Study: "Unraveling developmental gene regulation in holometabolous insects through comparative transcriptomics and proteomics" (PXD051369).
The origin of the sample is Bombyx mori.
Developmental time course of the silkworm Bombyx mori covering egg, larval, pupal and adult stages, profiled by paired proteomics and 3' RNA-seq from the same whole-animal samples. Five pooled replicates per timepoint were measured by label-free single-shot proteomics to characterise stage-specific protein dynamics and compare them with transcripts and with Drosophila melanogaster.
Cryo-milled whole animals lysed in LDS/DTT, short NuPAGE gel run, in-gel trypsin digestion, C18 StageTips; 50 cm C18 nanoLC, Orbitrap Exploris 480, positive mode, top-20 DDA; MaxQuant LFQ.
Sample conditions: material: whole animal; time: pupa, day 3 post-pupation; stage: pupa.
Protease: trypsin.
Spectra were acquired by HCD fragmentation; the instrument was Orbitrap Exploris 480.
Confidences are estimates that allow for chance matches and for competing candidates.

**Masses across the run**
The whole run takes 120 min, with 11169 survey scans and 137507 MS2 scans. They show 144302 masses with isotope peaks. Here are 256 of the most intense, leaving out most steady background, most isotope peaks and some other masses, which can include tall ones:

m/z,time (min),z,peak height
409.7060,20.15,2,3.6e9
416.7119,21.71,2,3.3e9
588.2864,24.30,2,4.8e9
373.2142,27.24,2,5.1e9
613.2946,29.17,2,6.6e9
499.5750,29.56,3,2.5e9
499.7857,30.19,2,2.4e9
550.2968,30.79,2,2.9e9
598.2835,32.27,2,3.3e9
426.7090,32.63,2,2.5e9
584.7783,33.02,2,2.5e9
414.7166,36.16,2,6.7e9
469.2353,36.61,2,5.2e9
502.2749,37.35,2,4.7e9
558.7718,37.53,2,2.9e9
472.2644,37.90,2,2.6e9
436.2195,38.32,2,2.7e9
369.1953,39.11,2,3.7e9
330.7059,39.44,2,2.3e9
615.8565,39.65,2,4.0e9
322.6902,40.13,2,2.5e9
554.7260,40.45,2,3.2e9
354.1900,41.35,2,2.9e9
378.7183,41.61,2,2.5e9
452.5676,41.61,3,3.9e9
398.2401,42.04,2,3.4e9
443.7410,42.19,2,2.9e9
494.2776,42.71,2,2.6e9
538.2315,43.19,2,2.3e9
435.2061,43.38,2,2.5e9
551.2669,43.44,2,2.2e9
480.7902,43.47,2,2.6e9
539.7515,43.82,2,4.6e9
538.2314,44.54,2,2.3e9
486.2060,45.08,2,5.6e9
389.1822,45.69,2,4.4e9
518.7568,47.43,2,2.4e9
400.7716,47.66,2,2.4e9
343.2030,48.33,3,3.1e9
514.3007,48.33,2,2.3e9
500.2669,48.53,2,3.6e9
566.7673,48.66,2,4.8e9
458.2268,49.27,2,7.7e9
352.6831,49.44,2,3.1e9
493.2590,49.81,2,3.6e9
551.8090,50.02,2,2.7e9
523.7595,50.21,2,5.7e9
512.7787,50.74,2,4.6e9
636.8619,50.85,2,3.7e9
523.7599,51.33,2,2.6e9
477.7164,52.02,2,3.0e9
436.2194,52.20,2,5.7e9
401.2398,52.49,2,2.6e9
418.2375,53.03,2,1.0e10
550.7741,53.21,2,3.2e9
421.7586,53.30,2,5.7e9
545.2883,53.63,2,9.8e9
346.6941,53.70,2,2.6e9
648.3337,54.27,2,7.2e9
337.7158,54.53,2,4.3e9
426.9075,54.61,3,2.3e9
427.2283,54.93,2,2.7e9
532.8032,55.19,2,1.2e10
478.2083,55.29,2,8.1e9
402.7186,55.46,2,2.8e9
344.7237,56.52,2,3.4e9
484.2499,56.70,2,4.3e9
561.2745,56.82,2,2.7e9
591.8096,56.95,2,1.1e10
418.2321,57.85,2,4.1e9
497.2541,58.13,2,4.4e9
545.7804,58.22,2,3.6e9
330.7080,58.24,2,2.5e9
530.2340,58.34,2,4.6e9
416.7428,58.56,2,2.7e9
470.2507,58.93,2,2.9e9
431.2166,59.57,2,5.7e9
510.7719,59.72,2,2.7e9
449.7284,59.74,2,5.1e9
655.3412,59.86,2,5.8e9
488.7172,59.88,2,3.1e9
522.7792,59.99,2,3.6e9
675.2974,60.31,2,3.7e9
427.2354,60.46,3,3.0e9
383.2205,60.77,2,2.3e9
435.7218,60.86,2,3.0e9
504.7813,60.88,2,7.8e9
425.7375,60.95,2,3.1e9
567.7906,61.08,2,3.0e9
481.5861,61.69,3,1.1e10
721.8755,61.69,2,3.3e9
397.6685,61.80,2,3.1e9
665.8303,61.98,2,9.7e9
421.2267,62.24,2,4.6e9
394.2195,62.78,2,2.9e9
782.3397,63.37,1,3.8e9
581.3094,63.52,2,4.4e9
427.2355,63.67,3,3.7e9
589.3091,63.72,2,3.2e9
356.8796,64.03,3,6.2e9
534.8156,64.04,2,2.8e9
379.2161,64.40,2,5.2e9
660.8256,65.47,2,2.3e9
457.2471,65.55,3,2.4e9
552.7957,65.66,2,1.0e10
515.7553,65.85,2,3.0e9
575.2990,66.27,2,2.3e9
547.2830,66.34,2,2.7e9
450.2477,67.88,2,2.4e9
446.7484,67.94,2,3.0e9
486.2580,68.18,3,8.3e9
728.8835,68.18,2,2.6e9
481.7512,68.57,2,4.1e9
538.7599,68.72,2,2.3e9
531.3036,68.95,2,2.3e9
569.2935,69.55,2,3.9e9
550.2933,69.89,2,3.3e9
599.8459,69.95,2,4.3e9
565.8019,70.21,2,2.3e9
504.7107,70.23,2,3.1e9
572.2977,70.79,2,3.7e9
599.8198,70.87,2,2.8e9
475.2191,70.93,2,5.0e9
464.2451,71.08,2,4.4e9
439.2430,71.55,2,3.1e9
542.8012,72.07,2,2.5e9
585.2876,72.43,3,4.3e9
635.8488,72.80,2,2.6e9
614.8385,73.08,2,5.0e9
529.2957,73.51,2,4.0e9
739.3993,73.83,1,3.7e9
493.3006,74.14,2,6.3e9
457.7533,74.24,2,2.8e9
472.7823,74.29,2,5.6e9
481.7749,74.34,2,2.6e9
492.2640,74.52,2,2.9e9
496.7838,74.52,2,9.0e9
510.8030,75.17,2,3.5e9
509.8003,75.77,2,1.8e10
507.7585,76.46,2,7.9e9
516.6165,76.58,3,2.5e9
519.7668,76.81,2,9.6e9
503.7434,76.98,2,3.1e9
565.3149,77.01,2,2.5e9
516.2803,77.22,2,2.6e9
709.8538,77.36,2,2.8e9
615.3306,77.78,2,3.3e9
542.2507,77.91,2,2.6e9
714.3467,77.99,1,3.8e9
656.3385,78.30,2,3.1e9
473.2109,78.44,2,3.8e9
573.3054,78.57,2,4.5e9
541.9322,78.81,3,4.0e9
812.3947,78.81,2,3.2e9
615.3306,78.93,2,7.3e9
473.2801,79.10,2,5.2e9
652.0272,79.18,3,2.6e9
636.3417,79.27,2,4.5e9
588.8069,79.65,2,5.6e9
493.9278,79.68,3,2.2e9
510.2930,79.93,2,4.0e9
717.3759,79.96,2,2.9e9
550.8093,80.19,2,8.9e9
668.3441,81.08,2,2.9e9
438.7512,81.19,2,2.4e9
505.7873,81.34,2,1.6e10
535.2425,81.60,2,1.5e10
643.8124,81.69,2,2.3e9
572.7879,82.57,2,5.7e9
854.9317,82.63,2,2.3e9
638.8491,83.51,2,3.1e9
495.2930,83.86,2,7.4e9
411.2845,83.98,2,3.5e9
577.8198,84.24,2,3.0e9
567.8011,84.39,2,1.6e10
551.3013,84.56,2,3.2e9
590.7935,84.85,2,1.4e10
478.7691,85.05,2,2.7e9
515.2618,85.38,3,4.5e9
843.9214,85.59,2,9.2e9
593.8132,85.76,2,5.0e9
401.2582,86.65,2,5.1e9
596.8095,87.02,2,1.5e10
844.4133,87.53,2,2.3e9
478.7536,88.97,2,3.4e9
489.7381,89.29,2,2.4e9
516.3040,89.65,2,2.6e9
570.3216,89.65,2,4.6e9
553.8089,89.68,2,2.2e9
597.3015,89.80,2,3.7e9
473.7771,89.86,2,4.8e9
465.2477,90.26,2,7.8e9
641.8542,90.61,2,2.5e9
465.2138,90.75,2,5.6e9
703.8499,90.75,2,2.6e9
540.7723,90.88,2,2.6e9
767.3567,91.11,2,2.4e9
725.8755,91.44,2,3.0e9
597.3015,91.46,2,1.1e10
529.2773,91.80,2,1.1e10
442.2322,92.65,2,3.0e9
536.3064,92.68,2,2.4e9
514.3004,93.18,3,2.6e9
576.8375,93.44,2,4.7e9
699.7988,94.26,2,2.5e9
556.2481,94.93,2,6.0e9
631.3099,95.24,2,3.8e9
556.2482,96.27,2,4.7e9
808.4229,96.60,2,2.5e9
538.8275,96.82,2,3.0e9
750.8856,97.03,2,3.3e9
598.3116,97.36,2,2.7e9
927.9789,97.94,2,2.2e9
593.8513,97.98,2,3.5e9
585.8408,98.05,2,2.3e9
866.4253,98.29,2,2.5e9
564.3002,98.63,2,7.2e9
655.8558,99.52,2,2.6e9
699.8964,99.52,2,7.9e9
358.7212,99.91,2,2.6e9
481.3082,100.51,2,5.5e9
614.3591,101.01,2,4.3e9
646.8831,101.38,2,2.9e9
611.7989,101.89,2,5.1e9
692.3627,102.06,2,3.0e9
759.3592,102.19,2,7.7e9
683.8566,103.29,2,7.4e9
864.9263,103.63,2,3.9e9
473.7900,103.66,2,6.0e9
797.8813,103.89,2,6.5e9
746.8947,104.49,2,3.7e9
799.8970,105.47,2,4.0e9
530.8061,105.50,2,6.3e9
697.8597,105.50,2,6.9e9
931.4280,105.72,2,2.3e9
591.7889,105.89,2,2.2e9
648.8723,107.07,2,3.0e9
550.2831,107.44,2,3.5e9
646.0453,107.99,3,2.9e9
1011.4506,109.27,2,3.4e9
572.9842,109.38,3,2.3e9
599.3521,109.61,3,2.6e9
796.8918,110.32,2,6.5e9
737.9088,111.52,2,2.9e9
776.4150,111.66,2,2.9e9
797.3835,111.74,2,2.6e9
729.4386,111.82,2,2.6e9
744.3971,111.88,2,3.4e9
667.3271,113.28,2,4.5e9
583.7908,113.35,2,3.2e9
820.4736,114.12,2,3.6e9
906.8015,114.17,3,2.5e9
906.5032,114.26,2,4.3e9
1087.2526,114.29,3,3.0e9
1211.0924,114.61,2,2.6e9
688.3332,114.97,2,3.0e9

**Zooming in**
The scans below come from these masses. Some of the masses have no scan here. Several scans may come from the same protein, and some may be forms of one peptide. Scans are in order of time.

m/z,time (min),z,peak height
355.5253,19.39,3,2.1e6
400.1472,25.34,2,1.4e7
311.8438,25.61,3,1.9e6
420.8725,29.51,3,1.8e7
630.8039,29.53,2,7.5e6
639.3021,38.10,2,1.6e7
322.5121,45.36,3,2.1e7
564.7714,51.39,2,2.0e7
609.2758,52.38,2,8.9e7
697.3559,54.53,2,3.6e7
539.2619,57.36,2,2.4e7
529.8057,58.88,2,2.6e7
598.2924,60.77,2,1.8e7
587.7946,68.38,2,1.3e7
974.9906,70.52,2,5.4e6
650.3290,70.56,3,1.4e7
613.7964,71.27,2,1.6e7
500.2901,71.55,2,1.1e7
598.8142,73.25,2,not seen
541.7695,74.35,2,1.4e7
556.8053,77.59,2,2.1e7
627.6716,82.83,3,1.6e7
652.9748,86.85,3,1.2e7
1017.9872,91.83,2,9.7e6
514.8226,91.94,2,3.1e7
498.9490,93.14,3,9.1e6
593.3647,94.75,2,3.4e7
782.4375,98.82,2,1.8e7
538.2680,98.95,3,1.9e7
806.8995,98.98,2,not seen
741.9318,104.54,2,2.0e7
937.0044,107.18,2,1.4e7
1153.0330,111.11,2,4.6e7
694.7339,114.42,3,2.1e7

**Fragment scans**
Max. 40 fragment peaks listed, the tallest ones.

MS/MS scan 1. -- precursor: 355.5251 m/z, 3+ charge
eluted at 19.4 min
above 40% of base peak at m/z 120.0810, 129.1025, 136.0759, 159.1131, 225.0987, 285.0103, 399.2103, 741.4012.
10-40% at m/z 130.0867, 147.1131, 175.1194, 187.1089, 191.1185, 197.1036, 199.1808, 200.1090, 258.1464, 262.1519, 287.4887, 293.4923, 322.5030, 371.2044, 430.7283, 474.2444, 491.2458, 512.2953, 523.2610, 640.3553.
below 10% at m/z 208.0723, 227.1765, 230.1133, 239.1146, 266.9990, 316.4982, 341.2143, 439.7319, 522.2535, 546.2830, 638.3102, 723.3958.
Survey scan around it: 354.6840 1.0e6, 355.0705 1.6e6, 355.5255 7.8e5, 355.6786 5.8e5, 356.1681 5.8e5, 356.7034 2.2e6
Peptide call: VSHTQIHSR - high, 99%
Source protein: Phospholipase A-2-activating protein (A0A8R1WKP8)
What each peak is: {"a2": 159.1131, "y1": 175.1194, "b2": 187.1089, "y3++": 200.1090, "y2": 262.1519, "y7+++": 293.4923, "y8+++": 322.5030, "y6++": 371.2044, "y3": 399.2103, "y7-H2O++": 430.7283, "y7++": 439.7319, "y8-H2O++": 474.2444, "y4": 512.2953, "y5": 640.3553, "y6-H2O": 723.3958, "y6": 741.4012}

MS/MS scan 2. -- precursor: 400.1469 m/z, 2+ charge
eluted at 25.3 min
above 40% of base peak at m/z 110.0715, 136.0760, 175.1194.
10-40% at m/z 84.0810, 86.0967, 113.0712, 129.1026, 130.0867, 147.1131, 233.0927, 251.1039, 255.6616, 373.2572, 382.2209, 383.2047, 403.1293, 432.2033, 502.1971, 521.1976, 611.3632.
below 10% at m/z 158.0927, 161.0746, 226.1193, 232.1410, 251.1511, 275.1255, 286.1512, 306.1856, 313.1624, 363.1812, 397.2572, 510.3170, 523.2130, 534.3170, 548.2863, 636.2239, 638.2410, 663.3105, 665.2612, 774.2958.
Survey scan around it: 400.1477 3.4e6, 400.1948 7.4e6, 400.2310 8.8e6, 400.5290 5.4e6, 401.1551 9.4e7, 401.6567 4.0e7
Peptide call: no reliable match

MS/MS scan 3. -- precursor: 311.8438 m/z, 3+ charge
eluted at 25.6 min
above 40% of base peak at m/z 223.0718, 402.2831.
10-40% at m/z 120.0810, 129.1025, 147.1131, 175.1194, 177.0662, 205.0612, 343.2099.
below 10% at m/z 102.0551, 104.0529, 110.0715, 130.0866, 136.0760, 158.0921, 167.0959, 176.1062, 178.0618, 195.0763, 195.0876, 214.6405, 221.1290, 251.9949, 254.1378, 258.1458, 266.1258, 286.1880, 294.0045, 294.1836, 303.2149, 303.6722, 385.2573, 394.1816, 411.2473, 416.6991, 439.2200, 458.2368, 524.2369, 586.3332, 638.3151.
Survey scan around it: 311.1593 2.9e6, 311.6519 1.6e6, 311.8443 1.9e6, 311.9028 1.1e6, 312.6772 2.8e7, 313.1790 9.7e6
Peptide call: VFTKDPAR - high, 99%
Source protein: Phospholipase A-2-activating protein (A0A8R1WKP8)
What each peak is: {"imm. F": 120.0810, "y1-NH3": 158.0921, "y1": 175.1194, "y3": 343.2099, "y4": 458.2368, "y5": 586.3332}

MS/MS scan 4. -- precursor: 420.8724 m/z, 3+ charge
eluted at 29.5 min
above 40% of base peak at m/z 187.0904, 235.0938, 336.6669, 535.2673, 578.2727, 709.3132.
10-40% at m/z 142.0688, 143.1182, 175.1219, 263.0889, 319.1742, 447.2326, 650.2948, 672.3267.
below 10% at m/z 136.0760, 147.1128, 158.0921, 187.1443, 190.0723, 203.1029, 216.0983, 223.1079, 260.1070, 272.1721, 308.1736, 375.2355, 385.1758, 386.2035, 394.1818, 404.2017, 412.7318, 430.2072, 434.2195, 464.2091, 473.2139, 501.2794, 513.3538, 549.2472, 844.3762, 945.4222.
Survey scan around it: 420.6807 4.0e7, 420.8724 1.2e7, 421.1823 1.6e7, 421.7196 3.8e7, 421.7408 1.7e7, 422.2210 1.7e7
Peptide call: TTLTGHTDC(cam)VR - fairly high, 90%
Source protein: Phospholipase A-2-activating protein (A0A8R1WKP8)
What each peak is: {"y1-NH3": 158.0921, "y1": 175.1219, "b2": 203.1029, "y6-H2O++": 385.1758, "y6++": 394.1818, "y3": 434.2195, "y8-H2O++": 464.2091, "y8++": 473.2139, "y4": 549.2472, "y5": 650.2948, "y7": 844.3762, "y8": 945.4222}

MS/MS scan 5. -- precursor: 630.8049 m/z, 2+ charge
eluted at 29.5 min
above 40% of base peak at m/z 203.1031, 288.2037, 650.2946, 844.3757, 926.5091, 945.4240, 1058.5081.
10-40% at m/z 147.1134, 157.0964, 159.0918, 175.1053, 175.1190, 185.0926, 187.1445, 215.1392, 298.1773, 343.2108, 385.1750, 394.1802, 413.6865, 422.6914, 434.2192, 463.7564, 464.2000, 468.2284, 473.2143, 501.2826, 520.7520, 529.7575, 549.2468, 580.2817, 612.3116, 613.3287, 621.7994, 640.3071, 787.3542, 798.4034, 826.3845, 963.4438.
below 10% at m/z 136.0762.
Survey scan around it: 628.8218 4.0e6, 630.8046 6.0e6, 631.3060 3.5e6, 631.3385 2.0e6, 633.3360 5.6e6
The same neutral mass as scan 4, in a different charge state and at about the same time. Shared peaks include that scan's y1, y3, y4, y5, y6++, y7, y8 and y8++.
Peptide call: TTLTGHTDC(cam)VR - high, 99%
Source protein: Phospholipase A-2-activating protein (A0A8R1WKP8)
What each peak is: {"y1": 175.1190, "b2-H2O": 185.0926, "internal TL-CO": 187.1445, "b2": 203.1031, "internal TL": 215.1392, "b3-H2O": 298.1773, "y6-H2O++": 385.1750, "y6++": 394.1802, "y7-H2O++": 413.6865, "y7++": 422.6914, "y3": 434.2192, "y8++": 473.2143, "y9-H2O++": 520.7520, "y9++": 529.7575, "y4": 549.2468, "y10++": 580.2817, "precursor-H2O++": 621.7994, "y5": 650.2946, "y6": 787.3542, "y7": 844.3757, "y8": 945.4240, "y9": 1058.5081}
Probably mixed in: RQPEEWHPAERPTQK, charge 3, m/z 630.32; its peaks: y1 147.1134, b5 640.3071, b6 826.3845, y8 926.5091, b7 963.4438

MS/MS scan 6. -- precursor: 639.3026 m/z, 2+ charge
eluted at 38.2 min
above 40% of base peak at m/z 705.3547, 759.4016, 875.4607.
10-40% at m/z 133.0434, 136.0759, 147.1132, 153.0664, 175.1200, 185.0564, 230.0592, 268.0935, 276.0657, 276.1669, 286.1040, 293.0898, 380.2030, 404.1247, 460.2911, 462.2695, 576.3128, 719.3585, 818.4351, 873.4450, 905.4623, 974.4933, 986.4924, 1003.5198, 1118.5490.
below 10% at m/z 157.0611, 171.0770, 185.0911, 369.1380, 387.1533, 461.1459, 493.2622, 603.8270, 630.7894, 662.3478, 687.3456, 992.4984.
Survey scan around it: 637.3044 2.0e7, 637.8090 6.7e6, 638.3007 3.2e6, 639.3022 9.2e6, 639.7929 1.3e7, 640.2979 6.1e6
Peptide call: DSTTNPSDATLR - high, 99%
Source protein: Phospholipase A-2-activating protein (A0A8R1WKP8)
What each peak is: {"y1": 175.1200, "b2-H2O": 185.0564, "b3-H2O": 286.1040, "y7++": 380.2030, "b4-H2O": 387.1533, "y4": 460.2911, "precursor-NH3++": 630.7894, "y6": 662.3478, "y7": 759.4016, "y8": 873.4450, "y9": 974.4933}
Probably mixed in: C(cam)DQGLENSVTR, charge 2, m/z 639.79; its peaks: b2 276.0657, y2 276.1669, b3 404.1247, b4 461.1459, y4 462.2695, y5 576.3128, y6 705.3547, y7 818.4351, y8 875.4607, y9 1003.5198, y10 1118.5490

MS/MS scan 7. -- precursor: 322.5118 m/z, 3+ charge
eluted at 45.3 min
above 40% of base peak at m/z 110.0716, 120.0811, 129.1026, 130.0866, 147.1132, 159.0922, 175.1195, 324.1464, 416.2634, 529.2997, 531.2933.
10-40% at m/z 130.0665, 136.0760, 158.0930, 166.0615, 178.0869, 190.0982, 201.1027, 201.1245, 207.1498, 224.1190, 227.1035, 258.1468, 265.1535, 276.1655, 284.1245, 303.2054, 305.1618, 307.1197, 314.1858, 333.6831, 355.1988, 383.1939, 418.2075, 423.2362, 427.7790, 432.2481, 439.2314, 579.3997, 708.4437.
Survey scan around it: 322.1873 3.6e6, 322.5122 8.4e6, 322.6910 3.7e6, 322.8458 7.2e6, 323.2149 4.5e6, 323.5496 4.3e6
Peptide call: LWHPEGVK - high, 99%
Source protein: Phospholipase A-2-activating protein (A0A8R1WKP8)
What each peak is: {"imm. H": 110.0716, "y1-H2O": 129.1026, "y1-NH3": 130.0866, "y1": 147.1132, "imm. W": 159.0922, "y5++": 265.1535, "internal PEG": 284.1245, "y3": 303.2054, "y6++": 333.6831, "internal PEGV": 383.1939, "y7-NH3++": 418.2075, "y4": 432.2481, "y5": 529.2997}

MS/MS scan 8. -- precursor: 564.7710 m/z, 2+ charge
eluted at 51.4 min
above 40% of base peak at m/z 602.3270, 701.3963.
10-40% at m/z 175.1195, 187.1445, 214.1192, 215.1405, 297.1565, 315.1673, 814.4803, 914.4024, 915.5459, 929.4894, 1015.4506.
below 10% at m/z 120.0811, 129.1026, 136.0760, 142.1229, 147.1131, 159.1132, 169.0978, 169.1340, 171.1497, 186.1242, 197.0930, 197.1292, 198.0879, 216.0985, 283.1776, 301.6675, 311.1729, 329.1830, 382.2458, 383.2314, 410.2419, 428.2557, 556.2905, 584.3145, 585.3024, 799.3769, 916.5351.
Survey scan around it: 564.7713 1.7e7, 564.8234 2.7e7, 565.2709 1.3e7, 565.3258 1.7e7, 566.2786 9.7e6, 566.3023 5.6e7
Peptide call: ITDNEAYFR - high, 99%
Source protein: Phospholipase A-2-activating protein (A0A8R1WKP8)
What each peak is: {"imm. F": 120.0811, "imm. Y": 136.0760, "y1": 175.1195, "a2": 187.1445, "b2-H2O": 197.1292, "b2": 215.1405, "y4": 556.2905, "y6": 799.3769, "y7": 914.4024, "y8": 1015.4506}
Probably mixed in: VNTIVPTAASR, charge 2, m/z 564.82; its peaks: b2 214.1192, b3 315.1673, y6 602.3270, y7 701.3963, y8 814.4803

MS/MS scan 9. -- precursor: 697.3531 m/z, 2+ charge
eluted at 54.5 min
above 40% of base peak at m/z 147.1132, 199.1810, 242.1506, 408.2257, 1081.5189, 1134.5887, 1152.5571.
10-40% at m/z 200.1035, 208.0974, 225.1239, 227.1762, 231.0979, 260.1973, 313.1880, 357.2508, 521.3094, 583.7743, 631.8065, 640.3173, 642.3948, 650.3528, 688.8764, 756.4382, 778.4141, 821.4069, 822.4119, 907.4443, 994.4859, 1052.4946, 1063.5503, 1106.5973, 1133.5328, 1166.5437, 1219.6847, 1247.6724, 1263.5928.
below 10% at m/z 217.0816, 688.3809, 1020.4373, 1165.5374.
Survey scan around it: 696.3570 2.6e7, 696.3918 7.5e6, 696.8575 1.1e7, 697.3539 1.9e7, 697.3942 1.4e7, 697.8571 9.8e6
Peptide call: IQASSEQEIGGFK - high, 99%
Source protein: Phospholipase A-2-activating protein (A0A8R1WKP8)
What each peak is: {"y1": 147.1132, "internal QA": 200.1035, "internal SE": 217.0816, "b2-NH3": 225.1239, "b2": 242.1506, "b3": 313.1880, "y4": 408.2257, "y5": 521.3094, "y12-H2O++": 631.8065, "y6": 650.3528, "y7": 778.4141, "y9": 994.4859, "y10": 1081.5189, "y11": 1152.5571, "y12-NH3": 1263.5928}

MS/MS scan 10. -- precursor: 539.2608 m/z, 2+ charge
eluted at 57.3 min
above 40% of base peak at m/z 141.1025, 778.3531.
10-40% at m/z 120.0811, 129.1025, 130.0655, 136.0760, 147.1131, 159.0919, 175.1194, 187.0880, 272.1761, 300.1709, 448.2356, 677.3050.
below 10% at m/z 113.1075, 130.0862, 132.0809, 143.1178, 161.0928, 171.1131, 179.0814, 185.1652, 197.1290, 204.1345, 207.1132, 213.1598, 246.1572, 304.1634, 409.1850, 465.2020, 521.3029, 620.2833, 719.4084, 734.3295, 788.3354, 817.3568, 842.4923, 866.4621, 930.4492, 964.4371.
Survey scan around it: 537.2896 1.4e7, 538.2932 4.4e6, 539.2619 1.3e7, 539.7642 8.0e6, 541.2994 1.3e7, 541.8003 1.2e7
Peptide call: LWTGGDC(cam)IR - high, 99%
Source protein: Phospholipase A-2-activating protein (A0A8R1WKP8)
What each peak is: {"imm. W": 159.0919, "y1": 175.1194, "a2": 272.1761, "b2": 300.1709, "y3": 448.2356, "y5": 620.2833, "y6": 677.3050, "y7": 778.3531, "y8": 964.4371}

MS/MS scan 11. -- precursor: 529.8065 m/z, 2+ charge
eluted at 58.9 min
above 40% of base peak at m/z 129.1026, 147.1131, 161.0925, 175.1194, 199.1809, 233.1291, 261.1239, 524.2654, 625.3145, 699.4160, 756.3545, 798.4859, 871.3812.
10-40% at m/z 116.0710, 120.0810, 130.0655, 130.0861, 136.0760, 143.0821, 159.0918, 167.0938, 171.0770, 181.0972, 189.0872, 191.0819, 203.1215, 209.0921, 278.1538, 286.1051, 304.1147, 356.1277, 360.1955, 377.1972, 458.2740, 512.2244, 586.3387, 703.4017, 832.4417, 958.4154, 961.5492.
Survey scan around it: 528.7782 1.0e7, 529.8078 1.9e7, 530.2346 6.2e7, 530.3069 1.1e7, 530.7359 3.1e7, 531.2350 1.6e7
Peptide call: ILESGIEVAK - medium, 75%; else KIREQTGAR - very low, 5%
Source protein: THO complex subunit 7 homolog (101735721, A0A8R1WGC7), if the peptide is right
What each peak is, taking the likeliest candidate: {"y1-H2O": 129.1026, "y1-NH3": 130.0861, "y1": 147.1131, "a2": 199.1809, "y7": 703.4017, "y8": 832.4417}
Probably mixed in: TSDMTFMAR, charge 2, m/z 530.23; its peaks: y1 175.1194, b2 189.0872, b3 304.1147, y3 377.1972, y4 524.2654, y5 625.3145, y6 756.3545, y7 871.3812, y8 958.4154

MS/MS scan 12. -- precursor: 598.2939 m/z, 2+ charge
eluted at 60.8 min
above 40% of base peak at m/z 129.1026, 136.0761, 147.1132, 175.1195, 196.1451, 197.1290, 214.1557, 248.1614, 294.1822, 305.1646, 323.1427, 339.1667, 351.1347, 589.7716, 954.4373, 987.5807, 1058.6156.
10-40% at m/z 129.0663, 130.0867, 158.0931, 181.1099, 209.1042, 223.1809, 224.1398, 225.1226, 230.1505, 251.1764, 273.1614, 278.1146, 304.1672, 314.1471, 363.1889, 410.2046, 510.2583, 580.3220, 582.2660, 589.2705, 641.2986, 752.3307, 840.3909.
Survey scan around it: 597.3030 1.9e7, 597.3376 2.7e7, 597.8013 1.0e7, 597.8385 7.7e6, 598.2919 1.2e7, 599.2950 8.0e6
Peptide call: QINAQMFDTK - high, 99%
Source protein: Phospholipase A-2-activating protein (A0A8R1WKP8)
What each peak is: {"y1-H2O": 129.1026, "y1-NH3": 130.0867, "y1": 147.1132, "a2": 214.1557, "b2-H2O": 224.1398, "b2-NH3": 225.1226, "y2-H2O": 230.1505, "y2": 248.1614, "internal NAQ": 314.1471, "b3-NH3": 339.1667, "y3": 363.1889, "b4-NH3": 410.2046, "y4": 510.2583, "y5": 641.2986, "y6-NH3": 752.3307, "y7": 840.3909, "y8": 954.4373}

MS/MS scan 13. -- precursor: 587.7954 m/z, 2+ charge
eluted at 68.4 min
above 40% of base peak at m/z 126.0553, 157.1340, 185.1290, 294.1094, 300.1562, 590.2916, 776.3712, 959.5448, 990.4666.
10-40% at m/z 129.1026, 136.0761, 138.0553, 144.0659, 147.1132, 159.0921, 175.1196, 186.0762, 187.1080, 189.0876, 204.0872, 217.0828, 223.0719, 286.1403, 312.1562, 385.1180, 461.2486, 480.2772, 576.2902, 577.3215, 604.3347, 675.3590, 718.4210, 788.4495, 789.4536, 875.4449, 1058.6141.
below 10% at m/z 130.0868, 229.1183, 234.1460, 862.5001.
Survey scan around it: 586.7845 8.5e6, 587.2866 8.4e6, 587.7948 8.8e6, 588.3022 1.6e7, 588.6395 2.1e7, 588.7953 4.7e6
Peptide call: ALDVWEQASR - high, 99%
Source protein: Peptidase metallopeptidase domain-containing protein (A0A8R2AR74)
What each peak is: {"a2": 157.1340, "imm. W": 159.0921, "y1": 175.1196, "b2": 185.1290, "internal LD": 229.1183, "b3": 300.1562, "y4": 461.2486, "y5": 590.2916, "y6": 776.3712, "y7": 875.4449, "y8": 990.4666}

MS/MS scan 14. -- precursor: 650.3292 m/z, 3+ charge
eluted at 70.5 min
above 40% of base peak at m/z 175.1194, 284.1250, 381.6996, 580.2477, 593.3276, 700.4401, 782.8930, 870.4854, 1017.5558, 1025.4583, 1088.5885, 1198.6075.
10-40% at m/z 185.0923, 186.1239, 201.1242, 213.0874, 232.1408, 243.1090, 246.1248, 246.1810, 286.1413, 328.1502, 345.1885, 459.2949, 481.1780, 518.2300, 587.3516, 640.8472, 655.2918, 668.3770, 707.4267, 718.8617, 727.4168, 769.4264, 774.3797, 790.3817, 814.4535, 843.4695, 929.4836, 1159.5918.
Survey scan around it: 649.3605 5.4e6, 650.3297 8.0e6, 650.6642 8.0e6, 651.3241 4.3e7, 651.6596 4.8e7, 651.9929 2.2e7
Peptide call: VGDGHNPLSDEQLQNVVK - fairly high, 90%
Source protein: Phospholipase A-2-activating protein (A0A8R1WKP8)
What each peak is: {"y2": 246.1810, "y4": 459.2949, "b6": 580.2477, "y5": 587.3516, "y6": 700.4401, "b8": 790.3817, "y10": 1159.5918}

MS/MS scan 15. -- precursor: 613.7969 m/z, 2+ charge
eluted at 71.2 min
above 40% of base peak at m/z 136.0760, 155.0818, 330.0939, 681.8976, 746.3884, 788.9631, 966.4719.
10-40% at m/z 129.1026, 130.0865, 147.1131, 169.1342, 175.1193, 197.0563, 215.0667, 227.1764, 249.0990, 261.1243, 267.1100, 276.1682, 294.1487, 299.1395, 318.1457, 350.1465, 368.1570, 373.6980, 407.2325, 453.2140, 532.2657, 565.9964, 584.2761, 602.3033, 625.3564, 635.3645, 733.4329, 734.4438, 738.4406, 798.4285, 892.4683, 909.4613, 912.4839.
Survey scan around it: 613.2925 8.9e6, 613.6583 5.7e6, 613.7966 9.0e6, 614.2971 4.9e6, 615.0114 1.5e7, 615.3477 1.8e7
Peptide call: YPGYPMEITR - high, 99%
Source protein: Peptidase metallopeptidase domain-containing protein (A0A8R2AR74)
What each peak is: {"imm. Y": 136.0760, "y1": 175.1193, "b2": 261.1243, "y2": 276.1682, "b3": 318.1457, "y6++": 373.6980, "y9++": 532.2657, "y6": 746.3884, "y8": 966.4719}

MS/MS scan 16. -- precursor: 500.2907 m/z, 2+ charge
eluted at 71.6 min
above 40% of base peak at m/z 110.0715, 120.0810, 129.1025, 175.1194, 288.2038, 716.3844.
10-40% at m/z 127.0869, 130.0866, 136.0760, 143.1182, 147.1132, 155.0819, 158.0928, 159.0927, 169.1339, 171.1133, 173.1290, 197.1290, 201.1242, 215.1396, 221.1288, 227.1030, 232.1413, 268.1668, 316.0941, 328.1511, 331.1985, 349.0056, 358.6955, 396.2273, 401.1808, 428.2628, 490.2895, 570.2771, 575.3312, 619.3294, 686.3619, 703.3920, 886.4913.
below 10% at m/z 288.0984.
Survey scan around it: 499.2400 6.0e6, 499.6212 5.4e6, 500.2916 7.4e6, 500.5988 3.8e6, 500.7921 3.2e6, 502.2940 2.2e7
Peptide call: LGLPETLEK - high, 99%
Source protein: Peptidase metallopeptidase domain-containing protein (A0A8R2AR74)
What each peak is: {"y1-H2O": 129.1025, "y1-NH3": 130.0866, "a2": 143.1182, "y1": 147.1132, "b2": 171.1133, "internal GLP": 268.1668, "internal PET": 328.1511, "y6++": 358.6955, "y4": 490.2895, "internal PETLE": 570.2771, "y5": 619.3294, "y6": 716.3844, "y8": 886.4913}

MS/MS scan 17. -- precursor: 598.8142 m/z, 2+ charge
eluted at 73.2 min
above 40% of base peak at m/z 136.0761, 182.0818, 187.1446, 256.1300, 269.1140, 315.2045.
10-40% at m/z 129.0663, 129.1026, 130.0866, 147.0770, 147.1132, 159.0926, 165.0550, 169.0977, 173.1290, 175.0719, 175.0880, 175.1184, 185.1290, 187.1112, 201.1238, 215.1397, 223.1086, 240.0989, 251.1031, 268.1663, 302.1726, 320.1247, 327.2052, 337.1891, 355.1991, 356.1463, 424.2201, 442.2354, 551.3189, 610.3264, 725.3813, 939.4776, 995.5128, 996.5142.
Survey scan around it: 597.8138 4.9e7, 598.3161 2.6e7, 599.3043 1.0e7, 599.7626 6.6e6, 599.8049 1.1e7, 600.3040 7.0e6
Peptide call: no peptide assigned

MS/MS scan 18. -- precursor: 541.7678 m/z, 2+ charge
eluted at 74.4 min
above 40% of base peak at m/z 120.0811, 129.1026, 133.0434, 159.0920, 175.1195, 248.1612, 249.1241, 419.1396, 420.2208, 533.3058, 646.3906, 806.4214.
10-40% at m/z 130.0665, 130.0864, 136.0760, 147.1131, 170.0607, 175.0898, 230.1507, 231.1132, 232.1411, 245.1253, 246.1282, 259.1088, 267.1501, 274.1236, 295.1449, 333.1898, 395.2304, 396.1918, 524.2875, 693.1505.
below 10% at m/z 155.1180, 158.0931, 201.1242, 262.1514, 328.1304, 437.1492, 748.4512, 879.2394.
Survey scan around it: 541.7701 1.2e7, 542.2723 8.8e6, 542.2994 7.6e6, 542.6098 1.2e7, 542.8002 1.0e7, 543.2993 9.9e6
Peptide call: EFC(cam)ILSASR - high, 99%
Source protein: Phospholipase A-2-activating protein (A0A8R1WKP8)
What each peak is: {"imm. F": 120.0811, "imm. C(cam)": 133.0434, "y1-NH3": 158.0931, "y1": 175.1195, "internal LS": 201.1242, "y2-NH3": 245.1253, "internal C(cam)I-CO": 246.1282, "a2": 249.1241, "b2-H2O": 259.1088, "y2": 262.1514, "internal C(cam)I": 274.1236, "y3": 333.1898, "b3-H2O": 419.1396, "y4": 420.2208, "b3": 437.1492, "y5": 533.3058, "y6": 646.3906, "y7": 806.4214}

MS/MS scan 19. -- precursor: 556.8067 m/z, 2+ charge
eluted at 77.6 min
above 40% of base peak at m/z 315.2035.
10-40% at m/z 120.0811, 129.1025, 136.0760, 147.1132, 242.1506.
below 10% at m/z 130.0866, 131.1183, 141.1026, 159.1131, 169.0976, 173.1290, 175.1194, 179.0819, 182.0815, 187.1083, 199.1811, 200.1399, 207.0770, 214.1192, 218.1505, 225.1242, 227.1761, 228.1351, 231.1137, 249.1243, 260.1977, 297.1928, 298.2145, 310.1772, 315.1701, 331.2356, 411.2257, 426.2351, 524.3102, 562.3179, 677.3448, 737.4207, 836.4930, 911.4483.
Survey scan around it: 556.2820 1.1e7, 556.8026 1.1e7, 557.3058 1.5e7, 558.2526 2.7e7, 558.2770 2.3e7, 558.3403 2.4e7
Peptide call: EFVNVITYK - fairly high, 90%
Source protein: Phospholipase A-2-activating protein (A0A8R1WKP8)
What each peak is: {"imm. F": 120.0811, "y1-H2O": 129.1025, "y1-NH3": 130.0866, "imm. Y": 136.0760, "y1": 147.1132, "a2": 249.1243, "y2": 310.1772, "y3": 411.2257, "y4": 524.3102, "y6": 737.4207, "y7": 836.4930}

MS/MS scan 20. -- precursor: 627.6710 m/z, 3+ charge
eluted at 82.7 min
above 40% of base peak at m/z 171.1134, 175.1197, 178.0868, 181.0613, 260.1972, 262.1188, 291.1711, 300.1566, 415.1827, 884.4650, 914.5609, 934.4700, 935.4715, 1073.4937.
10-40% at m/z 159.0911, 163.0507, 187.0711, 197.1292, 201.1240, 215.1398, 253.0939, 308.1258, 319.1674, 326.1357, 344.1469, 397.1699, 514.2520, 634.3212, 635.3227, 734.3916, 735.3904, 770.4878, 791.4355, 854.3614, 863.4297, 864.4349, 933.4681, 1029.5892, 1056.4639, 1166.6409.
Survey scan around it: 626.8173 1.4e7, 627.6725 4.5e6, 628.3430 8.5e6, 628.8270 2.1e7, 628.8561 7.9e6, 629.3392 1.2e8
Peptide call: LGELNSTHDPETLTLLK - fairly high, 90%
Source protein: Phospholipase A-2-activating protein (A0A8R1WKP8)
What each peak is: {"b2": 171.1134, "y2": 260.1972, "b3": 300.1566, "y14++": 791.4355, "y16++": 884.4650, "y8": 914.5609, "y9": 1029.5892, "y10": 1166.6409}

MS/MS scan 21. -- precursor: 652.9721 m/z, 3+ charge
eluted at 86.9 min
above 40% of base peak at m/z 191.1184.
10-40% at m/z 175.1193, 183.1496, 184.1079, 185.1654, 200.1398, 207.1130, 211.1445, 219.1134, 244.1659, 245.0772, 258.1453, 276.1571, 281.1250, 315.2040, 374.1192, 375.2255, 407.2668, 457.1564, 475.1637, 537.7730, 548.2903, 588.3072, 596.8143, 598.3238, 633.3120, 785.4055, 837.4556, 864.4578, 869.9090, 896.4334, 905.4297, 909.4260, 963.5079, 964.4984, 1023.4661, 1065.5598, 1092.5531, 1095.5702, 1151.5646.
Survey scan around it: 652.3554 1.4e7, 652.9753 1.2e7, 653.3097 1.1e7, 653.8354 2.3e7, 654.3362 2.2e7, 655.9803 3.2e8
Peptide call: FADEETIKNFEEEVEK - high, 99%
Source protein: Phospholipase A-2-activating protein (A0A8R1WKP8)
What each peak is: {"a2": 191.1184, "b2": 219.1134, "y2-H2O": 258.1453, "y2": 276.1571, "internal DEE": 374.1192, "y3": 375.2255, "y5": 633.3120, "y14++": 869.9090, "y15++": 905.4297, "y7": 909.4260, "y8": 1023.4661, "y9": 1151.5646}

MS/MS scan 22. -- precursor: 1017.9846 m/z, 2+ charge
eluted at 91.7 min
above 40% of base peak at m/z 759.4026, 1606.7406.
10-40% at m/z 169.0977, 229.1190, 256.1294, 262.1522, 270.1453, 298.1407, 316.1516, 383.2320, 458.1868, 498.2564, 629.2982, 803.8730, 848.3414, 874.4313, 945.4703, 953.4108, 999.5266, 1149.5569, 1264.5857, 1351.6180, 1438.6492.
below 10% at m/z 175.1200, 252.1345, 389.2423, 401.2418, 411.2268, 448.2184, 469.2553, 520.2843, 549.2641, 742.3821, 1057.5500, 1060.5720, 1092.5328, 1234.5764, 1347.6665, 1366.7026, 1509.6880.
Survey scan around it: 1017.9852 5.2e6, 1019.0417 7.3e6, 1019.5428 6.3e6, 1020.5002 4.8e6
Peptide call: LDSLPASSN(deam)GFADPLTGESR - high, 99%
Source protein: Phospholipase A-2-activating protein (A0A8R1WKP8)
What each peak is: {"internal PA": 169.0977, "y1": 175.1200, "b2": 229.1190, "internal PAS": 256.1294, "y2": 262.1522, "b3-H2O": 298.1407, "b3": 316.1516, "b4-H2O": 411.2268, "y4": 448.2184, "internal PASSN(deam)": 458.1868, "internal PLTGE": 498.2564, "y5": 549.2641, "y7-NH3": 742.3821, "y7": 759.4026, "y16++": 803.8730, "y8": 874.4313, "y9": 945.4703, "y10": 1092.5328, "y11": 1149.5569, "y12": 1264.5857, "y13": 1351.6180, "y14": 1438.6492, "y15": 1509.6880, "y16": 1606.7406}

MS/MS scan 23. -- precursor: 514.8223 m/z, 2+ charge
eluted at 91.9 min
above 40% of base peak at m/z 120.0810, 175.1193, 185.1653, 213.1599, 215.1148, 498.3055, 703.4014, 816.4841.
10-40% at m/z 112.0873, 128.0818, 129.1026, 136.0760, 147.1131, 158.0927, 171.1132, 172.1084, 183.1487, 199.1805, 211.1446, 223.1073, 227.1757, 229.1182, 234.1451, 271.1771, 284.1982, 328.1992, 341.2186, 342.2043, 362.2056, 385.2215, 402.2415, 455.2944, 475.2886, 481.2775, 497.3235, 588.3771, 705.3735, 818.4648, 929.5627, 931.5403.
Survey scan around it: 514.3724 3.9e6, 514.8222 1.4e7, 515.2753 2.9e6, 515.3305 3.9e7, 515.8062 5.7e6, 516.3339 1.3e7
Peptide call: VLIDLLQSK - high, 99%
Source protein: Armadillo repeat-containing protein 6 homolog (A0A8R2DP57)
What each peak is: {"y1-H2O": 129.1026, "y1": 147.1131, "a2": 185.1653, "b2": 213.1599, "y2": 234.1451, "internal LID": 342.2043, "y3": 362.2056, "y4": 475.2886, "y5": 588.3771, "y6": 703.4014, "y7": 816.4841, "y8": 929.5627}

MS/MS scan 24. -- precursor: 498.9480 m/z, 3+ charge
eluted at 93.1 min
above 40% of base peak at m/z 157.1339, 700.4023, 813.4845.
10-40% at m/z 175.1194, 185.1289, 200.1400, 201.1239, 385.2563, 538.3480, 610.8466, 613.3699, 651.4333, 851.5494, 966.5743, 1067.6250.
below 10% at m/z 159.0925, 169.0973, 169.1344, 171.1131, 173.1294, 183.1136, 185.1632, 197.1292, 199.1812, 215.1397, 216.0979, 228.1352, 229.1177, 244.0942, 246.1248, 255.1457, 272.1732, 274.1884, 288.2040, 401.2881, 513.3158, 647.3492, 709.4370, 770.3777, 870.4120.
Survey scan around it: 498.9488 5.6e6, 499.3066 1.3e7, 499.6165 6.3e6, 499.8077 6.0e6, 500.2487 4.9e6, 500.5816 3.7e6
Peptide call: AINETDSLLHILR - high, 99%
Source protein: Nuclear receptor-binding factor 2 MIT domain-containing protein (101741647, A0A8R2ALB5)
What each peak is: {"a2": 157.1339, "internal SL-CO": 173.1294, "y1": 175.1194, "internal SL-H2O": 183.1136, "b2": 185.1289, "internal IN-CO": 200.1400, "internal SL": 201.1239, "internal NE-CO": 216.0979, "internal IN": 228.1352, "internal NE": 244.0942, "y2": 288.2040, "y3": 401.2881, "y4": 538.3480, "y11-NH3++": 647.3492, "y5": 651.4333, "y7": 851.5494, "y8": 966.5743, "y9": 1067.6250}

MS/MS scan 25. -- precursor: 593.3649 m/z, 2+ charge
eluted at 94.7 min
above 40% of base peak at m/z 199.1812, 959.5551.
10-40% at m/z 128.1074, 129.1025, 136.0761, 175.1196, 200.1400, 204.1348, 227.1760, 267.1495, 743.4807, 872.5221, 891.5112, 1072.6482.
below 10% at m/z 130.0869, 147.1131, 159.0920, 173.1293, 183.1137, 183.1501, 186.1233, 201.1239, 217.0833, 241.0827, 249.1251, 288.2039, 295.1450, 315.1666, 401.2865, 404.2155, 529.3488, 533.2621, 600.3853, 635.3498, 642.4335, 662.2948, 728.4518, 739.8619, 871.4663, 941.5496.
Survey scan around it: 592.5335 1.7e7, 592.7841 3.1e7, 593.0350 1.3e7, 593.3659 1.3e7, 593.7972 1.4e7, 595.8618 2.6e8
Peptide call: LLSETLQLIR - high, 99%
Source protein: Armadillo repeat-containing protein 6 homolog (A0A8R2DP57)
What each peak is: {"internal LS-CO": 173.1293, "y1": 175.1196, "internal LS-H2O": 183.1137, "a2": 199.1812, "internal LS": 201.1239, "internal SE": 217.0833, "b2": 227.1760, "y2": 288.2039, "y3": 401.2865, "y4": 529.3488, "y5": 642.4335, "y6": 743.4807, "y7": 872.5221, "y8-H2O": 941.5496, "y8": 959.5551, "y9": 1072.6482}

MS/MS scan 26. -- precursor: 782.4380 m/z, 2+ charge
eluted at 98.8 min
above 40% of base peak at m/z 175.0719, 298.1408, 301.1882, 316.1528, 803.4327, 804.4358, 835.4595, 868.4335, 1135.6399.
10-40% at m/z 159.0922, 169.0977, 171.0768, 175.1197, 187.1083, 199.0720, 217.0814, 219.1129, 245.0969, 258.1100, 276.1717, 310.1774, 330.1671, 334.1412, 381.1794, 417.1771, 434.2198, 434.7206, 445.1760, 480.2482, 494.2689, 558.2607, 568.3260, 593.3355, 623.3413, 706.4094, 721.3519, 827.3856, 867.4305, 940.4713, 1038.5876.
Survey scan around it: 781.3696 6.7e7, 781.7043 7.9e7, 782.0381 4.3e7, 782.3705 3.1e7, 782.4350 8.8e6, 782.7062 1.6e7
Peptide call: VSELPGPEVLLEPGK - fairly high, 90%
Source protein: Phospholipase A-2-activating protein (A0A8R1WKP8)
What each peak is: {"b2-H2O": 169.0977, "b2": 187.1083, "b3-H2O": 298.1408, "y3": 301.1882, "b3": 316.1528, "internal SEL": 330.1671, "internal PGPE": 381.1794, "internal PGPEV": 480.2482, "y11++": 568.3260, "internal PGPEVL": 593.3355, "y10": 1038.5876, "y11": 1135.6399}

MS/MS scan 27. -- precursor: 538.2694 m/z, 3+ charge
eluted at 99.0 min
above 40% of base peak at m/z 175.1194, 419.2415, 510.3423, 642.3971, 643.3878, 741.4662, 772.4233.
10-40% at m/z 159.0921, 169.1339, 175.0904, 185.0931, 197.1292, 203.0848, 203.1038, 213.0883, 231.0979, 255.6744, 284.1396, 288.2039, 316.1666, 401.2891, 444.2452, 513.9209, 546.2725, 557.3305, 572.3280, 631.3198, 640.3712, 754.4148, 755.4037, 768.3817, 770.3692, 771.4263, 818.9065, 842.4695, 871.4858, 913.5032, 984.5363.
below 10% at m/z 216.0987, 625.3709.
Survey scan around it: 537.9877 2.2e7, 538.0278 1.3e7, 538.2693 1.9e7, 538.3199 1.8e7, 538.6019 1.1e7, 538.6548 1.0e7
Peptide call: TEDPWAAAQAFIHR - high, 99%
Source protein: Phospholipase A-2-activating protein (A0A8R1WKP8)
What each peak is: {"imm. W": 159.0921, "y1": 175.1194, "a2": 203.1038, "b2-H2O": 213.0883, "b2": 231.0979, "y4": 572.3280, "y6": 771.4263, "y7": 842.4695, "y8": 913.5032, "y9": 984.5363}
Probably mixed in: MAIPVPPGFYHAVHPDPFR, charge 4, m/z 537.78; its peaks: b2 203.0848, b3 316.1666, y3 419.2415, y5 631.3198, y6 768.3817

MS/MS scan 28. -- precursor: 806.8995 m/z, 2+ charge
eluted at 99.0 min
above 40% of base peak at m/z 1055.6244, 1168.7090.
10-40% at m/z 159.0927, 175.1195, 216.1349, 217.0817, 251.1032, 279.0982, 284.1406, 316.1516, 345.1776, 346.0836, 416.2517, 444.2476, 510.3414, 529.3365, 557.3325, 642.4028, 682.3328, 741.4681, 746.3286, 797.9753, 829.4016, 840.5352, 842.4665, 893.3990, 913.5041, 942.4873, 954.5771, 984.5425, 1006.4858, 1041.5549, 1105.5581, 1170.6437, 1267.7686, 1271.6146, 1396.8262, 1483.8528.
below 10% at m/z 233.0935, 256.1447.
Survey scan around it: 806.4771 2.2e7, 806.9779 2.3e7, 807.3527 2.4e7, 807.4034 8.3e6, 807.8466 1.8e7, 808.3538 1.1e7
Same neutral mass as scan 27, in a different charge state and at about the same time. The peaks in common include scan 27's y1, y7, y8 and y9.
Peptide call: TEDPWAAAQAFIHR - fairly high, 90%
Source protein: Phospholipase A-2-activating protein (A0A8R1WKP8)
What each peak is: {"imm. W": 159.0927, "y1": 175.1195, "y7": 842.4665, "y8": 913.5041, "y9": 984.5425}

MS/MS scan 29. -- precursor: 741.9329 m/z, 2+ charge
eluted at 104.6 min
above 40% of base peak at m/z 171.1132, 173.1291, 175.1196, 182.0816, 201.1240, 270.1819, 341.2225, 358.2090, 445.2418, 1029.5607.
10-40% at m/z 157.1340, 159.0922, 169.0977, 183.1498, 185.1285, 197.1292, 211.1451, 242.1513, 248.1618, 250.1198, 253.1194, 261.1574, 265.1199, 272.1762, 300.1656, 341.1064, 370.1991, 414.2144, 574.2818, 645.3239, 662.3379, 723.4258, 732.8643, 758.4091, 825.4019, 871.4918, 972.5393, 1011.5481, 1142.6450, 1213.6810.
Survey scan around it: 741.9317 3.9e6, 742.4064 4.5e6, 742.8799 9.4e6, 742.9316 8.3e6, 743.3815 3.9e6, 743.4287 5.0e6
Peptide call: GLVALGTLLAESPNK - high, 99%
Source protein: Phospholipase A-2-activating protein (A0A8R1WKP8)
What each peak is: {"internal AL-CO": 157.1340, "b2": 171.1132, "internal AL": 185.1285, "internal ALG": 242.1513, "y2": 261.1574, "b3": 270.1819, "b4": 341.2225, "y3": 358.2090, "y4": 445.2418, "y5": 574.2818, "y6": 645.3239, "y7": 758.4091, "y8": 871.4918, "y9": 972.5393, "y10-H2O": 1011.5481, "y10": 1029.5607, "y11": 1142.6450, "y12": 1213.6810}

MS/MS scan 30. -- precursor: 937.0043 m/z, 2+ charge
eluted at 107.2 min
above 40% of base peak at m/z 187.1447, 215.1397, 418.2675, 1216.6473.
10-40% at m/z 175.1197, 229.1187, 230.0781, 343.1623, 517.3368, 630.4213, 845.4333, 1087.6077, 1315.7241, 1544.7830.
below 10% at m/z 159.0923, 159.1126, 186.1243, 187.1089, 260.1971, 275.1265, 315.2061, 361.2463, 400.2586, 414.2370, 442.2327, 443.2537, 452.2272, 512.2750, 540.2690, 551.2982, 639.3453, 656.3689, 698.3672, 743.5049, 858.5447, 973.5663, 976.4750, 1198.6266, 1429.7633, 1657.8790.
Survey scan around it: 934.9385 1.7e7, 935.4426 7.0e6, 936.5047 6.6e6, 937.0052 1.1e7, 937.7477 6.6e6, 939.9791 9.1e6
Peptide call: TILDNVENDDILVGTLK as its M+1 isotope - high, 99%
Source protein: Armadillo repeat-containing protein 6 homolog (A0A8R2DP57)
What each peak is: {"a2": 187.1447, "b2": 215.1397, "internal LD": 229.1187, "internal DN": 230.0781, "y2": 260.1971, "internal LDN": 343.1623, "y3": 361.2463, "y4-H2O": 400.2586, "y4": 418.2675, "internal LDNV": 442.2327, "b4": 443.2537, "y5": 517.3368, "b5-NH3": 540.2690, "y6": 630.4213, "b6-NH3": 639.3453, "b6": 656.3689, "y7": 743.5049, "y8": 858.5447, "y9": 973.5663, "y10": 1087.6077, "y11-H2O": 1198.6266, "y11": 1216.6473, "y12": 1315.7241, "y13": 1429.7633, "y14": 1544.7830, "y15": 1657.8790}

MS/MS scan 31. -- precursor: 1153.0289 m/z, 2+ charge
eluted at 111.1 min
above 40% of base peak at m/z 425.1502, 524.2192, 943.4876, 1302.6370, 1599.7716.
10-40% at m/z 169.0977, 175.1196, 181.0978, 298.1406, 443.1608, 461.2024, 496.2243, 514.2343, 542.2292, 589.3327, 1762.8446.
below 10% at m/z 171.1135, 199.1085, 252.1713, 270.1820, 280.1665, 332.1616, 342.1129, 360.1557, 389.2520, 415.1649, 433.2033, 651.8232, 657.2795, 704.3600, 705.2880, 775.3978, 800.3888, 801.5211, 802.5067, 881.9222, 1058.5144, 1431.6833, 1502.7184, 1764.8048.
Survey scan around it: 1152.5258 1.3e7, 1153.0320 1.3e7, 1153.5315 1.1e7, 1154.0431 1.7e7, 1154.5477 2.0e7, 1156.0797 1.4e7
Peptide call: unidentified

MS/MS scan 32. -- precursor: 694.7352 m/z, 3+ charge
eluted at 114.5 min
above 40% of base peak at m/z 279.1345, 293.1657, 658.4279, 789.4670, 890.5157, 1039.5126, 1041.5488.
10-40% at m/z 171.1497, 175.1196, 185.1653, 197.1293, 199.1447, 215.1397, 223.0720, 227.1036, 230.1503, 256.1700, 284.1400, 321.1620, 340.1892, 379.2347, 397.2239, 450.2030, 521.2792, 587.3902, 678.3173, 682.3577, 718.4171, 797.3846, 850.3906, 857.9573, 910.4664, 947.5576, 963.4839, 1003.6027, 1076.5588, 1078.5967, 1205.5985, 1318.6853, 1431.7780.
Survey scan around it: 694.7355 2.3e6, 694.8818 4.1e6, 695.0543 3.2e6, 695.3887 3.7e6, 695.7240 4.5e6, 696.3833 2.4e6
Peptide call: TKPPLAPELMLTMASLLVR as its M+1 isotope - fairly high, 90%
Source protein: Armadillo repeat-containing protein 6 homolog (A0A8R2DP57)
What each peak is: {"y1": 175.1196, "b2": 230.1503, "internal PEL": 340.1892, "internal PPLA": 379.2347, "y5": 587.3902, "y6": 658.4279, "y7": 789.4670, "y8": 890.5157, "b9": 947.5576, "y9": 1003.6027, "b10": 1078.5967}

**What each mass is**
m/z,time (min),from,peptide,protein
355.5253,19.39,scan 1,VSHTQIHSR,Phospholipase A-2-activating protein (A0A8R1WKP8)
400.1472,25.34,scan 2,not assigned,-
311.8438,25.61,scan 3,VFTKDPAR,Phospholipase A-2-activating protein (A0A8R1WKP8)
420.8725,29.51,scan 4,TTLTGHTDC(cam)VR,Phospholipase A-2-activating protein (A0A8R1WKP8)
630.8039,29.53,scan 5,TTLTGHTDC(cam)VR,Phospholipase A-2-activating protein (A0A8R1WKP8)
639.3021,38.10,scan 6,DSTTNPSDATLR,Phospholipase A-2-activating protein (A0A8R1WKP8)
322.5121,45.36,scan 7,LWHPEGVK,Phospholipase A-2-activating protein (A0A8R1WKP8)
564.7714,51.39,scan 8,ITDNEAYFR,Phospholipase A-2-activating protein (A0A8R1WKP8)
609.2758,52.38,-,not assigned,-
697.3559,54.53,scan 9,IQASSEQEIGGFK,Phospholipase A-2-activating protein (A0A8R1WKP8)
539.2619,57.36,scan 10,LWTGGDC(cam)IR,Phospholipase A-2-activating protein (A0A8R1WKP8)
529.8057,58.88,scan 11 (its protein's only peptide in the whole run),ILESGIEVAK (uncertain),"THO complex subunit 7 homolog (A0A8R1WGC7), if the peptide is right (rests on one peptide)"
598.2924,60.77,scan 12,QINAQMFDTK,Phospholipase A-2-activating protein (A0A8R1WKP8)
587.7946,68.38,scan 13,ALDVWEQASR,Peptidase metallopeptidase domain-containing protein (A0A8R2AR74)
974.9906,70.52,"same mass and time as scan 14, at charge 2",VGDGHNPLSDEQLQNVVK,Phospholipase A-2-activating protein (A0A8R1WKP8)
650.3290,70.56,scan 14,VGDGHNPLSDEQLQNVVK,Phospholipase A-2-activating protein (A0A8R1WKP8)
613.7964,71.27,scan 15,YPGYPMEITR,Peptidase metallopeptidase domain-containing protein (A0A8R2AR74)
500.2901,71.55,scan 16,LGLPETLEK,Peptidase metallopeptidase domain-containing protein (A0A8R2AR74)
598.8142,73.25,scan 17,not assigned,-
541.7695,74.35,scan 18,EFC(cam)ILSASR,Phospholipase A-2-activating protein (A0A8R1WKP8)
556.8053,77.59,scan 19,EFVNVITYK,Phospholipase A-2-activating protein (A0A8R1WKP8)
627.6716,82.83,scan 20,LGELNSTHDPETLTLLK,Phospholipase A-2-activating protein (A0A8R1WKP8)
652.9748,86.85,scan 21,FADEETIKNFEEEVEK,Phospholipase A-2-activating protein (A0A8R1WKP8)
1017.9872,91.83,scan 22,LDSLPASSN(deam)GFADPLTGESR,Phospholipase A-2-activating protein (A0A8R1WKP8)
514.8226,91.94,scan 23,VLIDLLQSK,Armadillo repeat-containing protein 6 homolog (A0A8R2DP57)
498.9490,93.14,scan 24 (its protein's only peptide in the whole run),AINETDSLLHILR,Nuclear receptor-binding factor 2 MIT domain-containing protein (A0A8R2ALB5) (rests on one peptide)
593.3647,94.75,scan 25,LLSETLQLIR,Armadillo repeat-containing protein 6 homolog (A0A8R2DP57)
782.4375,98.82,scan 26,VSELPGPEVLLEPGK,Phospholipase A-2-activating protein (A0A8R1WKP8)
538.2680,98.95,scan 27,TEDPWAAAQAFIHR,Phospholipase A-2-activating protein (A0A8R1WKP8)
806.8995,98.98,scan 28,TEDPWAAAQAFIHR,Phospholipase A-2-activating protein (A0A8R1WKP8)
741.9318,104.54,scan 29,GLVALGTLLAESPNK,Phospholipase A-2-activating protein (A0A8R1WKP8)
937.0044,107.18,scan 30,TILDNVENDDILVGTLK as its M+1 isotope,Armadillo repeat-containing protein 6 homolog (A0A8R2DP57)
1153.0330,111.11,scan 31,not assigned,-
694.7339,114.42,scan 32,TKPPLAPELMLTMASLLVR as its M+1 isotope,Armadillo repeat-containing protein 6 homolog (A0A8R2DP57)

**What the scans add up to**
- Scans 1, 3, 4, 5, 6, 7, 8, 9, 10, 12, 14, 18, 19, 20, 21, 22, 26, 27, 28 and 29: 18 peptides of Phospholipase A-2-activating protein (A0A8R1WKP8). These scans cover residues 27-35, 41-57, 184-194, 257-265, 296-347, 419-432, 453-472, 539-573, 598-607, 705-728, 736-744 and 748-759 of its 772 residues.
- Scans 13, 15 and 16: 3 peptides of Peptidase metallopeptidase domain-containing protein (A0A8R2AR74). These scans cover residues 315-324, 645-654 and 704-712 of its 858 residues.
- Scans 23, 25, 30 and 32: 4 peptides of Armadillo repeat-containing protein 6 homolog (A0A8R2DP57). These scans cover residues 109-117, 161-177, 214-223 and 261-279 of its 466 residues.